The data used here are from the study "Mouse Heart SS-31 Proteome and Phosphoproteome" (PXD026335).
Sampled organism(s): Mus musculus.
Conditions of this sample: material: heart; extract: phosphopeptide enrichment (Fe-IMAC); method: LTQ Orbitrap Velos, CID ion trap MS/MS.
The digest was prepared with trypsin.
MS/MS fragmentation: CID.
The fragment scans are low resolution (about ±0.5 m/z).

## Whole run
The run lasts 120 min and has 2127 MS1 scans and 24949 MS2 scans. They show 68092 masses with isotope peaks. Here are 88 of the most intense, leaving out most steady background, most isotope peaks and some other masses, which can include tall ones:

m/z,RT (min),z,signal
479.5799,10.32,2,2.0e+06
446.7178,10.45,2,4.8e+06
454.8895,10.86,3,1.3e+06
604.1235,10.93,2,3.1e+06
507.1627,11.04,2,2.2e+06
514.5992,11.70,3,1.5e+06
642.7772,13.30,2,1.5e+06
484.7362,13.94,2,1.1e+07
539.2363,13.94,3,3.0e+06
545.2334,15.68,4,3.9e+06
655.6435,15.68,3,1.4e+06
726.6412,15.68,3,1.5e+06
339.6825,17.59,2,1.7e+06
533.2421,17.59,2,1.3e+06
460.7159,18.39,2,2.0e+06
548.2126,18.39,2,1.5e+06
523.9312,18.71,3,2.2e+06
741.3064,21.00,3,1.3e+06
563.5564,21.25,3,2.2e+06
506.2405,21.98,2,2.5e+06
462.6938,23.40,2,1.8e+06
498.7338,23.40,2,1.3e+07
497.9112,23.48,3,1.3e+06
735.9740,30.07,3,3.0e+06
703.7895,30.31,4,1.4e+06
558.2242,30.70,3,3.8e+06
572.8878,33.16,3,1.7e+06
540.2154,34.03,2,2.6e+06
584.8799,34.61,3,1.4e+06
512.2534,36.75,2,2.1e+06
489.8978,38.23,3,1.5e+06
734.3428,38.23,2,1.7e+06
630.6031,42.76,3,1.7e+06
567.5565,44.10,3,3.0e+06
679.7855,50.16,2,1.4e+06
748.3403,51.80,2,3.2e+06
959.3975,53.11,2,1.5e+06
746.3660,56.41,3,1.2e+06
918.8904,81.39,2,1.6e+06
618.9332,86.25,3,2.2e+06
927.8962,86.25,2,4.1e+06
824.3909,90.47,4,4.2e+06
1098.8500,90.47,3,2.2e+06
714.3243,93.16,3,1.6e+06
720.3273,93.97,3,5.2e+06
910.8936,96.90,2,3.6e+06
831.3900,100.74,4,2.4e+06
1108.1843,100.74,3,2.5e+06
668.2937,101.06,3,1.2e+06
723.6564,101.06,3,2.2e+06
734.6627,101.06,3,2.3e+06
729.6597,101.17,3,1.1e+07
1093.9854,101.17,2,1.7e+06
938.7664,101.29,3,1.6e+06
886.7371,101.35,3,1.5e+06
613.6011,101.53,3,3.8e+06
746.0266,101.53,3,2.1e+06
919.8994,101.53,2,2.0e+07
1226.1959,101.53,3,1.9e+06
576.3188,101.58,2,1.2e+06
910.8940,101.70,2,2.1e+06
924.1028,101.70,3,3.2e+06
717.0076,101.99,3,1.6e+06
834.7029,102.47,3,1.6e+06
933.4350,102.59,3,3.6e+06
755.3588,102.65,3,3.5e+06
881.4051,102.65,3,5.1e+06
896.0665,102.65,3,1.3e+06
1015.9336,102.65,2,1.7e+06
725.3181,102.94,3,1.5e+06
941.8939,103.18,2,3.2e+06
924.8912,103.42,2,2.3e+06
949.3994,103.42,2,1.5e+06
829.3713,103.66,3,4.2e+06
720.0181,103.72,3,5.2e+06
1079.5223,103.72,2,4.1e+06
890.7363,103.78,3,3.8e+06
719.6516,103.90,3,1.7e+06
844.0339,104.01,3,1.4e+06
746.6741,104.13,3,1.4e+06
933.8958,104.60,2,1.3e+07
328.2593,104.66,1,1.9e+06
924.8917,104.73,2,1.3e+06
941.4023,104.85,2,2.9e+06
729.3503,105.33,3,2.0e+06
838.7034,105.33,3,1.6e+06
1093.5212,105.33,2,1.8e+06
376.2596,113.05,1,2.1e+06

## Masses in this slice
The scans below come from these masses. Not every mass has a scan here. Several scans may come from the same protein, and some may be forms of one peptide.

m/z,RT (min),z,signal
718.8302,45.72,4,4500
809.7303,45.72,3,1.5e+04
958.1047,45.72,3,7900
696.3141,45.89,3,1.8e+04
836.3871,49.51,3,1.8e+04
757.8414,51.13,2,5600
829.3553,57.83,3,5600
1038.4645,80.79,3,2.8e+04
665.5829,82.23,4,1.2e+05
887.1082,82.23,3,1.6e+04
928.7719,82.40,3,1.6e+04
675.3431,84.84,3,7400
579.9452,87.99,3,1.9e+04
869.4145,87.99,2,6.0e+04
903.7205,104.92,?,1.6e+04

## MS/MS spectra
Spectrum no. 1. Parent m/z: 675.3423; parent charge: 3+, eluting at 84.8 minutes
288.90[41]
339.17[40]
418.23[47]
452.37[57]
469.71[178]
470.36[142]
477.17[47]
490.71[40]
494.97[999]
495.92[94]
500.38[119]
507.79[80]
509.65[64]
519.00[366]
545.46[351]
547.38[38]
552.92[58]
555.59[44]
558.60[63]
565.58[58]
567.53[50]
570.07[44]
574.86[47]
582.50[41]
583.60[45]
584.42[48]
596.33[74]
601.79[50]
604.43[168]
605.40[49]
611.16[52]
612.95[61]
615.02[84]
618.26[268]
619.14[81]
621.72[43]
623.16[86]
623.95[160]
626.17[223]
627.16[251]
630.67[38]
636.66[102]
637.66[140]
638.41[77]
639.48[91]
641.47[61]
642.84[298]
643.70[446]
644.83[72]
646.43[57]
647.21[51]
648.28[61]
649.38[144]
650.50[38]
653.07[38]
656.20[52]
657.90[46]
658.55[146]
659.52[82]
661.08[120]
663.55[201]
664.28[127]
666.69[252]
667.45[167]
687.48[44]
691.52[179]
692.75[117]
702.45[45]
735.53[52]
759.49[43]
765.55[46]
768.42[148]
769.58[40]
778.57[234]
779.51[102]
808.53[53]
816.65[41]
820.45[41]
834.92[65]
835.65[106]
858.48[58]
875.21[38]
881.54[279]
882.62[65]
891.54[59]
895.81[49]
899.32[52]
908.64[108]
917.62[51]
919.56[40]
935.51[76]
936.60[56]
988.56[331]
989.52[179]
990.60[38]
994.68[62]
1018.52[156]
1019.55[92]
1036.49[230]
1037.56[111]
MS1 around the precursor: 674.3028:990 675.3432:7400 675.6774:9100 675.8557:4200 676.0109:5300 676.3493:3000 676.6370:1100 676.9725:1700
Matches:
#1 KGLAS[Phospho]PTSITPISSPLC[Carbamidomethyl]SK [85%]
#2 KGLASPTS[Phospho]ITPISSPLC[Carbamidomethyl]SK [5%]
From: Supervillin (Svil, Q8K4L3)
Assignments (best match): 604.43 = y5, 691.52 = y6, 778.57 = y7, 891.54 = y8, 988.56 = y9, 494.97 = y9(2+), 545.46 = y10(2+), 935.51 = b9, 1036.49 = b10, 519.00 = b10(2+), 623.95 = b12(2+), 615.02 = b12-H2O(2+), 658.55 = b13-H2O(2+), 642.84 = p-H3PO4(3+), 605.40 = y5 13C, 779.51 = y7 13C, 936.60 = b9 13C, 989.52 = y9 13C, 1037.56 = b10 13C

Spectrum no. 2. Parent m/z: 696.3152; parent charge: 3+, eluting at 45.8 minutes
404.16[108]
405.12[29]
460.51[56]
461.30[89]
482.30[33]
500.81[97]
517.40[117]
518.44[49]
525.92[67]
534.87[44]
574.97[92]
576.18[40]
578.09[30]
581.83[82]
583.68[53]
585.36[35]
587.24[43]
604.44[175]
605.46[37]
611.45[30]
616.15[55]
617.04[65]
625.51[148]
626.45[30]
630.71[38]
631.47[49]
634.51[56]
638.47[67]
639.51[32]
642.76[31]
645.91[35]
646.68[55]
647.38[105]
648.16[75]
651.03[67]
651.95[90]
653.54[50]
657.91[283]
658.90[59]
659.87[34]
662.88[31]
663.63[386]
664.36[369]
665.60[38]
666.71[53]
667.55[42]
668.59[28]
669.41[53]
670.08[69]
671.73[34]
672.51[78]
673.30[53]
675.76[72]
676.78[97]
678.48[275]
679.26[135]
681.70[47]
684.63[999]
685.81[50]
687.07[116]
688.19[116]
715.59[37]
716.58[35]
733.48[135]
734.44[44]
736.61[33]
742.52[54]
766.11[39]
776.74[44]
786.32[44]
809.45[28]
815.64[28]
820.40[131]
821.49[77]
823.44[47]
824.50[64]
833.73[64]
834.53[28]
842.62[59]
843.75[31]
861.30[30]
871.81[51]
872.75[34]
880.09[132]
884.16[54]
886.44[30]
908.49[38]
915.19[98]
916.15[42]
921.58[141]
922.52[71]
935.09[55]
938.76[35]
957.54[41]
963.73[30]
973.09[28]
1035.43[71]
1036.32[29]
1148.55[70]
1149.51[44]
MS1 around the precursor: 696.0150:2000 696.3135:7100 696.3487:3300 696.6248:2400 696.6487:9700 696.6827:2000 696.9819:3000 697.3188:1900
Matches:
#1 EESARSS[Phospho]PELTSESLTQR [75%]
#2 EESARS[Phospho]SPELTSESLTQR [10%]
#3 EES[Phospho]ARSSPELTSESLTQR [10%]
From: Supervillin (Svil, Q8K4L3)
Assignments (best match): 404.16 = y3, 517.40 = y4, 604.44 = y5, 733.48 = y6, 820.40 = y7, 921.58 = y8, 461.30 = y8(2+), 915.19 = y16(2+), 534.87 = b10-H3PO4(2+), 574.97 = b10-H2O(2+), 585.36 = b11-H3PO4(2+), 625.51 = b11-H2O(2+), 663.63 = p-H3PO4(3+), 405.12 = y3 13C, 518.44 = y4 13C, 605.46 = y5 13C, 734.44 = y6 13C, 821.49 = y7 13C, 922.52 = y8 13C

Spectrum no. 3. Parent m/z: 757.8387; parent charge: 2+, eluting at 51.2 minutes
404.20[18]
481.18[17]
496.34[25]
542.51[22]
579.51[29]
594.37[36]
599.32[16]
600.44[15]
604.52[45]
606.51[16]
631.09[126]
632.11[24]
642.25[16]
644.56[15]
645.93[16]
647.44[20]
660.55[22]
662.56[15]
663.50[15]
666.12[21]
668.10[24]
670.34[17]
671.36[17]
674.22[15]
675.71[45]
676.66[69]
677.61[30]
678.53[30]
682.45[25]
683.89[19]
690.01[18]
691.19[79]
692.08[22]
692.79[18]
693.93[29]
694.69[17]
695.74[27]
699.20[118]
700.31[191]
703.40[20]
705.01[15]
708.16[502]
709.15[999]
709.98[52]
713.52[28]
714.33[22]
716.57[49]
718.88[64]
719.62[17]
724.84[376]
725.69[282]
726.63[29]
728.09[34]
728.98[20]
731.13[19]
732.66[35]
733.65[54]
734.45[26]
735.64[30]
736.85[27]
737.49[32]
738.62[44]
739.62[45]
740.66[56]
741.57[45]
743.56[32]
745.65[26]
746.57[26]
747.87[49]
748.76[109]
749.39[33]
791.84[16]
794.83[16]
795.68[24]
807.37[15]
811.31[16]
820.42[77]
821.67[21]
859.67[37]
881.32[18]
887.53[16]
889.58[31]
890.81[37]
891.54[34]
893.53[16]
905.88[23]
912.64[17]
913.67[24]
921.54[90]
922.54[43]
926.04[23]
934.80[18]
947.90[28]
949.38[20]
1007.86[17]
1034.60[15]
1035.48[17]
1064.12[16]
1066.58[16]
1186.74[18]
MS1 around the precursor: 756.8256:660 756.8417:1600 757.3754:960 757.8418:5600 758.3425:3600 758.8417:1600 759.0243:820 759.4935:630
Matches:
#1 SS[Phospho]PELTSESLTQR [55%]
#2 S[Phospho]SPELTSESLTQR [40%]
From: Supervillin (Svil, Q8K4L3)
Assignments (best match): 604.52 = y5, 820.42 = y7, 921.54 = y8, 631.09 = y11(2+), 594.37 = b5, 496.34 = b5-H3PO4, 709.15 = p-H3PO4(2+), 748.76 = p-H2O(2+), 922.54 = y8 13C

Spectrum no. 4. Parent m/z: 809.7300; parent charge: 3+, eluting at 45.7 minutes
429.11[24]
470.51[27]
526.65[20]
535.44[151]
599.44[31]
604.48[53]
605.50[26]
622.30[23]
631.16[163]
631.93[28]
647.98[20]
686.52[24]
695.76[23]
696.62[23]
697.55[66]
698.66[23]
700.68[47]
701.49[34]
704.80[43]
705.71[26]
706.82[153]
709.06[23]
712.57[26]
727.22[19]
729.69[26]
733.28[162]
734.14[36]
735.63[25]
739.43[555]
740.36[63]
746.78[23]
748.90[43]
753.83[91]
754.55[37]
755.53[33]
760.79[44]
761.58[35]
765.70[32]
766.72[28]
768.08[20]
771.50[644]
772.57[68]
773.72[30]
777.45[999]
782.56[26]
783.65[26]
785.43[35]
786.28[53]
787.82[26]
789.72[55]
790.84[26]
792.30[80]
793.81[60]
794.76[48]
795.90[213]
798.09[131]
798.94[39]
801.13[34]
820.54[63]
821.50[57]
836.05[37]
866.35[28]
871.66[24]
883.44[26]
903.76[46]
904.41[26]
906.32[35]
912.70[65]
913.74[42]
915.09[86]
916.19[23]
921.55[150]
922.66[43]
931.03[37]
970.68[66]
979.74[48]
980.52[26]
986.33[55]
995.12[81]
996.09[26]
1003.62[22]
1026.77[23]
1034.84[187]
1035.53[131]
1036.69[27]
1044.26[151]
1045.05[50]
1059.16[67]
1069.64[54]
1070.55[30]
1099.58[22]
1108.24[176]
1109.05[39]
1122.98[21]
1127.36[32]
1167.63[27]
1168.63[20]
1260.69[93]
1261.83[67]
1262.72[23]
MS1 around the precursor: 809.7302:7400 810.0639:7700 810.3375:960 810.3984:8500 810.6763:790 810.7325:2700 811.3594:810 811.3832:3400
Matches:
#1 LVKEESARSS[Phospho]PELTSESLTQR [70%]
#2 LVKEESARS[Phospho]SPELTSESLTQR [15%]
#3 LVKEES[Phospho]ARSSPELTSESLTQR [10%]
From: Supervillin (Svil, Q8K4L3)
Assignments (best match): 604.48 = y5, 820.54 = y7, 921.55 = y8, 1260.69 = y11, 631.16 = y11(2+), 915.09 = y16(2+), 1044.26 = y18(2+), 1108.24 = y19(2+), 599.44 = b5, 686.52 = b6, 1167.63 = b10, 753.83 = b13(2+), 995.12 = y18-H3PO4(2+), 1069.64 = b10-H3PO4, 535.44 = b10-H3PO4(2+), 733.28 = y6 or y19-H2O(3+), 739.43 = y19(3+) or b7-H2O, 1034.84 = y9 or y18-H2O(2+), 777.45 = p-H3PO4(3+), 605.50 = y5 13C, 922.66 = y8 13C, 1070.55 = b10-H3PO4 13C, 1168.63 = b10 13C, 1261.83 = y11 13C

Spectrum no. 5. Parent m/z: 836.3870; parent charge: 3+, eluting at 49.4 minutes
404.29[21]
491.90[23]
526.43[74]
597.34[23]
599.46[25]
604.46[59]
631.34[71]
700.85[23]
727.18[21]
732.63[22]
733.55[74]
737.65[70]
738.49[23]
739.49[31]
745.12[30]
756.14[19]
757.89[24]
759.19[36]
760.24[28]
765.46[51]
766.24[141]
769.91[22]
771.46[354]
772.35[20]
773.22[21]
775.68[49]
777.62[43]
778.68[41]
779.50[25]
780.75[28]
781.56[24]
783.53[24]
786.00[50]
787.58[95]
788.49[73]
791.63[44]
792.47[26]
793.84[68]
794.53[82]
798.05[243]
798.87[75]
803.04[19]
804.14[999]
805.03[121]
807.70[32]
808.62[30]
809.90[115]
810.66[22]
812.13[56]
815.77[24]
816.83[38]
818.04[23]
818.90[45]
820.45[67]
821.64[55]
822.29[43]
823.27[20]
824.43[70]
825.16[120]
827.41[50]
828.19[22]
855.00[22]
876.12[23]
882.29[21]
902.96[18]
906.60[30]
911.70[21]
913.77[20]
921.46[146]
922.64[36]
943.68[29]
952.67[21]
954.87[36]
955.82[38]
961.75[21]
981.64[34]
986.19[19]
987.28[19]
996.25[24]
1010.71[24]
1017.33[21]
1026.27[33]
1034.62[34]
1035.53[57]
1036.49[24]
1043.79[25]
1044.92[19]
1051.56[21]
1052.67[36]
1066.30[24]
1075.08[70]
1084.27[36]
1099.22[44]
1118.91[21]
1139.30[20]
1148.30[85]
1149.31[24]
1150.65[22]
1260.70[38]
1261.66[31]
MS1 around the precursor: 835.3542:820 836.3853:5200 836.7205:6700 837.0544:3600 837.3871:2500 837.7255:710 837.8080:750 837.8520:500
Matches:
#1 LVKEES[Phospho]ARSS[Phospho]PELTSESLTQR [50%]
#2 LVKEESARS[Phospho]S[Phospho]PELTSESLTQR [40%]
#3 LVKEES[Phospho]ARS[Phospho]SPELTSESLTQR [5%]
From: Supervillin (Svil, Q8K4L3)
Assignments (best match): 404.29 = y3, 921.46 = y8, 1034.62 = y9, 1260.70 = y11, 1148.30 = y19(2+), 599.46 = b5, 766.24 = b6, 739.49 = b7-H3PO4, 745.12 = b13-H3PO4(2+), 804.14 = p-H3PO4(3+), 922.64 = y8 13C, 1261.66 = y11 13C

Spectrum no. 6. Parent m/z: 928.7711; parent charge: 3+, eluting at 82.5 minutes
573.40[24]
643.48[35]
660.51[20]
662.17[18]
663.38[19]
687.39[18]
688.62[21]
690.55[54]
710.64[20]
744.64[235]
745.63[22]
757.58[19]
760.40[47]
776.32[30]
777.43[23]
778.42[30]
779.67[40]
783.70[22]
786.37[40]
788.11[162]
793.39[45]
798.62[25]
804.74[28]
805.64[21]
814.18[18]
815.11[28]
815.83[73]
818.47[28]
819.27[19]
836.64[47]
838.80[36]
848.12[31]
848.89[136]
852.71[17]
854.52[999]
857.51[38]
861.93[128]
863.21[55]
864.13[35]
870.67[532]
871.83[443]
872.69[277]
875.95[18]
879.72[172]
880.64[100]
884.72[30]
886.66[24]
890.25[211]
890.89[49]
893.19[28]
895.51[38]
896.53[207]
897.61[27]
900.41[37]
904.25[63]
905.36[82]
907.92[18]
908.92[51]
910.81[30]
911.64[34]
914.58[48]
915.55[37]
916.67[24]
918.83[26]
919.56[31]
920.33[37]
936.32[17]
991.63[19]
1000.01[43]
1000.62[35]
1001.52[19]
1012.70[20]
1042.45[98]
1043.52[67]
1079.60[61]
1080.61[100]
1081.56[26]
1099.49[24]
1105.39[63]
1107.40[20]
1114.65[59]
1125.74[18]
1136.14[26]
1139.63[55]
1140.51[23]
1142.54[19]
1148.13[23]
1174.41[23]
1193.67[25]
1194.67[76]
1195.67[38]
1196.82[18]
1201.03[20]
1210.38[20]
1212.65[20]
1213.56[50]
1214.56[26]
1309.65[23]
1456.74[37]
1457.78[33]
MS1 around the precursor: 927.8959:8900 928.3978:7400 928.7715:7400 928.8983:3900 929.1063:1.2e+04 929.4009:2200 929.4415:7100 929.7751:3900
Matches:
#1 [Gln->pyro-Glu]-QIPSS[Phospho]PLQQPASPNHPGDSPLPTEAR [75%]
#2 [Gln->pyro-Glu]-QIPS[Phospho]SPLQQPASPNHPGDSPLPTEAR [25%]
From: Supervillin (Svil, Q8K4L3)
Assignments (best match): 573.40 = y5, 870.67 = y8, 744.64 = y14(2+), 788.11 = y15(2+), 854.52 = y24(3+), 786.37 = b7, 914.58 = b8, 1042.45 = b9 or y10

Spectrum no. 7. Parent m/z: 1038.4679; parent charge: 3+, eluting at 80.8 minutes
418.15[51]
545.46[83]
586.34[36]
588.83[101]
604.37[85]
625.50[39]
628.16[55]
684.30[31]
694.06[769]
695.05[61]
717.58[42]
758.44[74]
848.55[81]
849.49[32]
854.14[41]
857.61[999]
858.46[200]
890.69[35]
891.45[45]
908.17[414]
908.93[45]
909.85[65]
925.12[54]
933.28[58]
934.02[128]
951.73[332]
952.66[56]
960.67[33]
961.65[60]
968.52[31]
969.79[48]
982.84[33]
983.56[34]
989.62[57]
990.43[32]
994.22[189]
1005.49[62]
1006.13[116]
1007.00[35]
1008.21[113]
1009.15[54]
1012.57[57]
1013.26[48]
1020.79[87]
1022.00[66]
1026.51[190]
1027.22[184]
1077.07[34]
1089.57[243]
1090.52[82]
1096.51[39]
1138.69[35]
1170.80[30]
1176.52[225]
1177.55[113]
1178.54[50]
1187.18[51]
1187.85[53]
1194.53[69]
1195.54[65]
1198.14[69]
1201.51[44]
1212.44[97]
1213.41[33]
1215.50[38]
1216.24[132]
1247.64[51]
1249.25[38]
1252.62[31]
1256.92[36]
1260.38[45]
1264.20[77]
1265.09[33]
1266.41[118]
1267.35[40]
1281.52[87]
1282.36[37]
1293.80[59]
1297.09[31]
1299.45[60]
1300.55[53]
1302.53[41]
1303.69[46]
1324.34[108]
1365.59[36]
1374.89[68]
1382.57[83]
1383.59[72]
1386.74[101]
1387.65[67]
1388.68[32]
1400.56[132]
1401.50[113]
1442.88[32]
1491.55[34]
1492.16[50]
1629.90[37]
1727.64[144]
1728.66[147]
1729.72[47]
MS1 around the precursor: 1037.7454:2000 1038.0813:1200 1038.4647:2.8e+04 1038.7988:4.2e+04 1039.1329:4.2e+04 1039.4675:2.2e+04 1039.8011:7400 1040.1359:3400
Matches:
#1 SNS[Phospho]VDTGPSSSLSTPTEPLSPTSSLGEERN [55%]
#2 S[Phospho]NSVDTGPSSSLSTPTEPLSPTSSLGEERN [25%]
#3 SNSVDT[Phospho]GPSSSLSTPTEPLSPTSSLGEERN [15%]
From: Glycogen [starch] synthase, muscle (Gys1, Q9Z1E4)
Assignments (best match): 418.15 = y3, 604.37 = y5, 891.45 = y8, 1089.57 = y10, 545.46 = y10(2+), 1176.52 = y11, 588.83 = y11(2+), 1386.74 = y13, 694.06 = y13(2+), 857.61 = y16(2+), 908.17 = y17(2+), 951.73 = y18(2+), 1008.21 = y19(2+), 1138.69 = y22(2+), 1187.18 = y23(2+), 1266.41 = y25(2+), 684.30 = b6, 1212.44 = b12, 1400.56 = b14, 1727.64 = b17, 848.55 = y16-H2O(2+), 1194.53 = b12-H2O, 1201.51 = b13-H3PO4, 1281.52 = b13-H2O, 1302.53 = b14-H3PO4, 1382.57 = b14-H2O, 1006.13 = p-H3PO4(3+), 1090.52 = y10 13C, 1177.55 = y11 13C, 1213.41 = b12 13C, 1282.36 = b13-H2O 13C, 1387.65 = y13 13C, 1401.50 = b14 13C, 1728.66 = b17 13C

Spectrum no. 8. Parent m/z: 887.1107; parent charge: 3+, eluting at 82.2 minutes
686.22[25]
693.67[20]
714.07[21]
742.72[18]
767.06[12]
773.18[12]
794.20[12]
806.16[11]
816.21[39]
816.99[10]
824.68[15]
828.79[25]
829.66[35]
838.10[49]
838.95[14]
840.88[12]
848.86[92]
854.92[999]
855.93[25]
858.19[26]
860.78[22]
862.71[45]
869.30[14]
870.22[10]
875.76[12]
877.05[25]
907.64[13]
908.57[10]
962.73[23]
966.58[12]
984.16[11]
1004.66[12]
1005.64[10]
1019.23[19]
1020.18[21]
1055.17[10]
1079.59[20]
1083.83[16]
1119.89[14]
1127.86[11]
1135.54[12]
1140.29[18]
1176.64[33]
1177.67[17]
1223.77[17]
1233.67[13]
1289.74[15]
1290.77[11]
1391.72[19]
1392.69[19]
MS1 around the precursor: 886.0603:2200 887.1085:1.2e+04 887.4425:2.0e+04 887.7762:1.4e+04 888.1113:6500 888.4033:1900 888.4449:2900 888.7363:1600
Matches:
#1 RGS[Phospho]LELGNPSAAHLGDELKEVSTAK [95%]
From: Supervillin (Svil, Q8K4L3)
Assignments: 1176.64 = y11, 714.07 = y13(2+), 877.05 = y17(2+), 962.73 = y19(2+), 816.21 = y23(3+), 693.67 = b14-H3PO4(2+), 854.92 = p-H3PO4(3+), 1177.67 = y11 13C

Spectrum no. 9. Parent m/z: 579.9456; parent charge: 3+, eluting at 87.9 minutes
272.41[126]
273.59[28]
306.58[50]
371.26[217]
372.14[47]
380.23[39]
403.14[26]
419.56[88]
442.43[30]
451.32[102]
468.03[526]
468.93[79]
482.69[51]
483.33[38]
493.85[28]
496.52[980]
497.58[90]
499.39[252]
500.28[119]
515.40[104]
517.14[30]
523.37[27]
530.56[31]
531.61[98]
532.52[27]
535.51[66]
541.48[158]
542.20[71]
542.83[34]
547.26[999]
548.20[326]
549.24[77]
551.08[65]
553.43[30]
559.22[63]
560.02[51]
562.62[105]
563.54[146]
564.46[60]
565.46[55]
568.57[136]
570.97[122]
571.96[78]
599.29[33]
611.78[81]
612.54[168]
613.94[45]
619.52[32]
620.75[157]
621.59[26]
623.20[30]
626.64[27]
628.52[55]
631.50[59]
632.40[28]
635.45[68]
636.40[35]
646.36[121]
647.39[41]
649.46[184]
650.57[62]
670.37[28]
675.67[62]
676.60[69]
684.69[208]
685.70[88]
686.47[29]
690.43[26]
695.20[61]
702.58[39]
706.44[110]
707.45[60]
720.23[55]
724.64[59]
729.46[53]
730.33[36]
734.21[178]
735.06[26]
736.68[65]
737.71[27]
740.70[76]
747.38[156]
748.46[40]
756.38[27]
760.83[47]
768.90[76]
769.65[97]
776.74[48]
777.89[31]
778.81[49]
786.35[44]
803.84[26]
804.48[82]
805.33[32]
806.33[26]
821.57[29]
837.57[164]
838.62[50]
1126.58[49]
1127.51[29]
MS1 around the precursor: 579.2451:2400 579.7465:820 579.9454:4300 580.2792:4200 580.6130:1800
Matches:
#1 SLS[Phospho]DYTGPPQLQVPR [95%]
From: Supervillin (Svil, Q8K4L3)
Assignments: 272.41 = y2, 371.26 = y3, 499.39 = y4, 612.54 = y5, 837.57 = y7, 419.56 = y7(2+), 468.03 = y8(2+), 496.52 = y9(2+), 769.65 = y13(2+), 483.33 = b4, 646.36 = b5, 747.38 = b6, 804.48 = b7, 1126.58 = b10, 620.75 = b11(2+), 684.69 = b12(2+), 734.21 = b13(2+), 649.46 = b6-H3PO4, 706.44 = b7-H3PO4, 635.45 = b12-H3PO4(2+), 372.14 = y3 13C, 647.39 = b5 13C, 650.57 = b6-H3PO4 13C, 707.45 = b7-H3PO4 13C, 748.46 = b6 13C, 805.33 = b7 13C, 838.62 = y7 13C, 1127.51 = b10 13C

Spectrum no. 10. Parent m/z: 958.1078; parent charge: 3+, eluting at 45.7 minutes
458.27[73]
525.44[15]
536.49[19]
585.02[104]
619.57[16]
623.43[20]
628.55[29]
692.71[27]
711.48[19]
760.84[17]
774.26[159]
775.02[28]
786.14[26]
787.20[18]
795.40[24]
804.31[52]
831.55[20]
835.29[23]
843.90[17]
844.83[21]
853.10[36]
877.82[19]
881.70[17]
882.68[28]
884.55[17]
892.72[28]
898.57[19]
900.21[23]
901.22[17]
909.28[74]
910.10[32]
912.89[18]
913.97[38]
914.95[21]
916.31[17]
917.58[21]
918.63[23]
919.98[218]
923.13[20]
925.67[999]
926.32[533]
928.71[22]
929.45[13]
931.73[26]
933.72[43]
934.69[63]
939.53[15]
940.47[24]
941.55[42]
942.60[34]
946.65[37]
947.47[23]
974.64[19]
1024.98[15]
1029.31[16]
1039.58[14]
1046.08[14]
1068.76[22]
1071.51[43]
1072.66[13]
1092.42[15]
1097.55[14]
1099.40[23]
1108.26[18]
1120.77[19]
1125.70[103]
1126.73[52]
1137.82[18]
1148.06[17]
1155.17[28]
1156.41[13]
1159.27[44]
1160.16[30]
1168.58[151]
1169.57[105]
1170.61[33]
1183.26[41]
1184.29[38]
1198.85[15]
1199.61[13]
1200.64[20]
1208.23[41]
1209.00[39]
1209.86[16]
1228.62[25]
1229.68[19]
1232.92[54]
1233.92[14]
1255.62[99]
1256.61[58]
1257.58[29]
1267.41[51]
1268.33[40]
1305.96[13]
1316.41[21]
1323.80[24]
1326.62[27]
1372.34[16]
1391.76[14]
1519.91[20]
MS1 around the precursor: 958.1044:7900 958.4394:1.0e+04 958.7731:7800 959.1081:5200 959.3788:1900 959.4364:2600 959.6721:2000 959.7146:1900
Matches:
#1 KLS[Phospho]VDNNTSATDYKSPPAENSDSPVR [98%]
From: Supervillin (Svil, Q8K4L3)
Assignments: 458.27 = y4, 1071.51 = y10, 1168.58 = y11, 585.02 = y11(2+), 1255.62 = y12, 917.58 = y17(2+), 1125.70 = y21(2+), 1183.26 = y22(2+), 1326.62 = b12, 1208.23 = b22(2+), 1323.80 = y25-H3PO4(2+), 1228.62 = b12-H3PO4, 1159.27 = b22-H3PO4(2+), 774.26 = y7 or y14(2+), 925.67 = p-H3PO4(3+), 1072.66 = y10 13C, 1169.57 = y11 13C, 1229.68 = b12-H3PO4 13C, 1256.61 = y12 13C

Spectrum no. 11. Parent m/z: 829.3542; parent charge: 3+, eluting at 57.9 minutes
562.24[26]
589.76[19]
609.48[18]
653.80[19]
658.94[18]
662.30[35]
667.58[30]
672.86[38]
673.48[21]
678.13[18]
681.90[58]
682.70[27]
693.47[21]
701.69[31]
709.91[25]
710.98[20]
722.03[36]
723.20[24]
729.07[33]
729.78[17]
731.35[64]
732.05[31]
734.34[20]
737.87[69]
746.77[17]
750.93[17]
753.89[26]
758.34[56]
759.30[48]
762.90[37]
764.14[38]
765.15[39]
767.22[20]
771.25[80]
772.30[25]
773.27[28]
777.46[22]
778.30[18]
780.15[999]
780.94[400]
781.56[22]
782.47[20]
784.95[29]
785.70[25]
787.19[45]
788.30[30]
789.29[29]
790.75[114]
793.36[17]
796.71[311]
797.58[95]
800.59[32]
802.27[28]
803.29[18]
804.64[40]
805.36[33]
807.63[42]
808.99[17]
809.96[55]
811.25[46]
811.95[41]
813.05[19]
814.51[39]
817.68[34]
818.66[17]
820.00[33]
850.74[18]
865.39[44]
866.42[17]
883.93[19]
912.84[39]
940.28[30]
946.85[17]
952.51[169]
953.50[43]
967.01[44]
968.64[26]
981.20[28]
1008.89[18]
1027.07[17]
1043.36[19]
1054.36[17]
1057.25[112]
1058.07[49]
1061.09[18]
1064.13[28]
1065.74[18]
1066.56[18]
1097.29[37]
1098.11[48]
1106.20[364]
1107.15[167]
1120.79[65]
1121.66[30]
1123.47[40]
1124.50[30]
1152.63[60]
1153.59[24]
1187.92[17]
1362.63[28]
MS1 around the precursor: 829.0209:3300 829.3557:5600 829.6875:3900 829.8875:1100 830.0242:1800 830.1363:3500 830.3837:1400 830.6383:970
Matches:
#1 NC[Carbamidomethyl]PT[Phospho]PTRTDPISLSNC[Carbamidomethyl]TEDAR isolated at M+1 [90%]
#2 N[Deamidated]C[Carbamidomethyl]PT[Phospho]PTRTDPISLSNC[Carbamidomethyl]TEDAR [5%]
From: Optineurin (Optn, Q8K3K8)
Assignments (best match): 865.39 = y7, 952.51 = y8, 1152.63 = y10, 1106.20 = y19(2+), 1123.47 = b9, 1057.25 = y19-H3PO4(2+), 796.71 = p-H3PO4(3+), 866.42 = y7 13C, 953.50 = y8 13C, 1124.50 = b9 13C, 1153.59 = y10 13C

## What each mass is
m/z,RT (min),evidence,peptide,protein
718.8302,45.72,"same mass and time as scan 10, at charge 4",KLS[Phospho]VDNNTSATDYKSPPAENSDSPVR,Svil
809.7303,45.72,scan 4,LVKEESARSS[Phospho]PELTSESLTQR (site uncertain),Svil
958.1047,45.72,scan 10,KLS[Phospho]VDNNTSATDYKSPPAENSDSPVR,Svil
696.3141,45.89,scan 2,EESARSS[Phospho]PELTSESLTQR (site uncertain),Svil
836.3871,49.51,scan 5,LVKEES[Phospho]ARSS[Phospho]PELTSESLTQR (site uncertain),Svil
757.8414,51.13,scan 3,SS[Phospho]PELTSESLTQR (site uncertain),Svil
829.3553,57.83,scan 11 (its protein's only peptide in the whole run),NC[Carbamidomethyl]PT[Phospho]PTRTDPISLSNC[Carbamidomethyl]TEDAR isolated at M+1,Optn (rests on one peptide)
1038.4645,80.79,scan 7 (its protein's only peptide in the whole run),SNS[Phospho]VDTGPSSSLSTPTEPLSPTSSLGEERN (site uncertain),Gys1 (rests on one peptide)
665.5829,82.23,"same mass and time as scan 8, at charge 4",RGS[Phospho]LELGNPSAAHLGDELKEVSTAK,Svil
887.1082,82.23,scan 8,RGS[Phospho]LELGNPSAAHLGDELKEVSTAK,Svil
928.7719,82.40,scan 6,[Gln->pyro-Glu]-QIPSS[Phospho]PLQQPASPNHPGDSPLPTEAR (site uncertain),Svil
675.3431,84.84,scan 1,KGLAS[Phospho]PTSITPISSPLC[Carbamidomethyl]SK (site uncertain),Svil
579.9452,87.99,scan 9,SLS[Phospho]DYTGPPQLQVPR,Svil
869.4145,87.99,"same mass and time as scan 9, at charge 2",SLS[Phospho]DYTGPPQLQVPR,Svil
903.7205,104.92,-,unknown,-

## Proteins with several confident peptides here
- Scans 1, 2, 3, 4, 5, 6, 8, 9 and 10: 8 peptides of Supervillin (Svil, Q8K4L3). These scans cover residues 230-255, 291-311, 508-522, 855-880, 958-982 and 1177-1195 of its 2170 residues.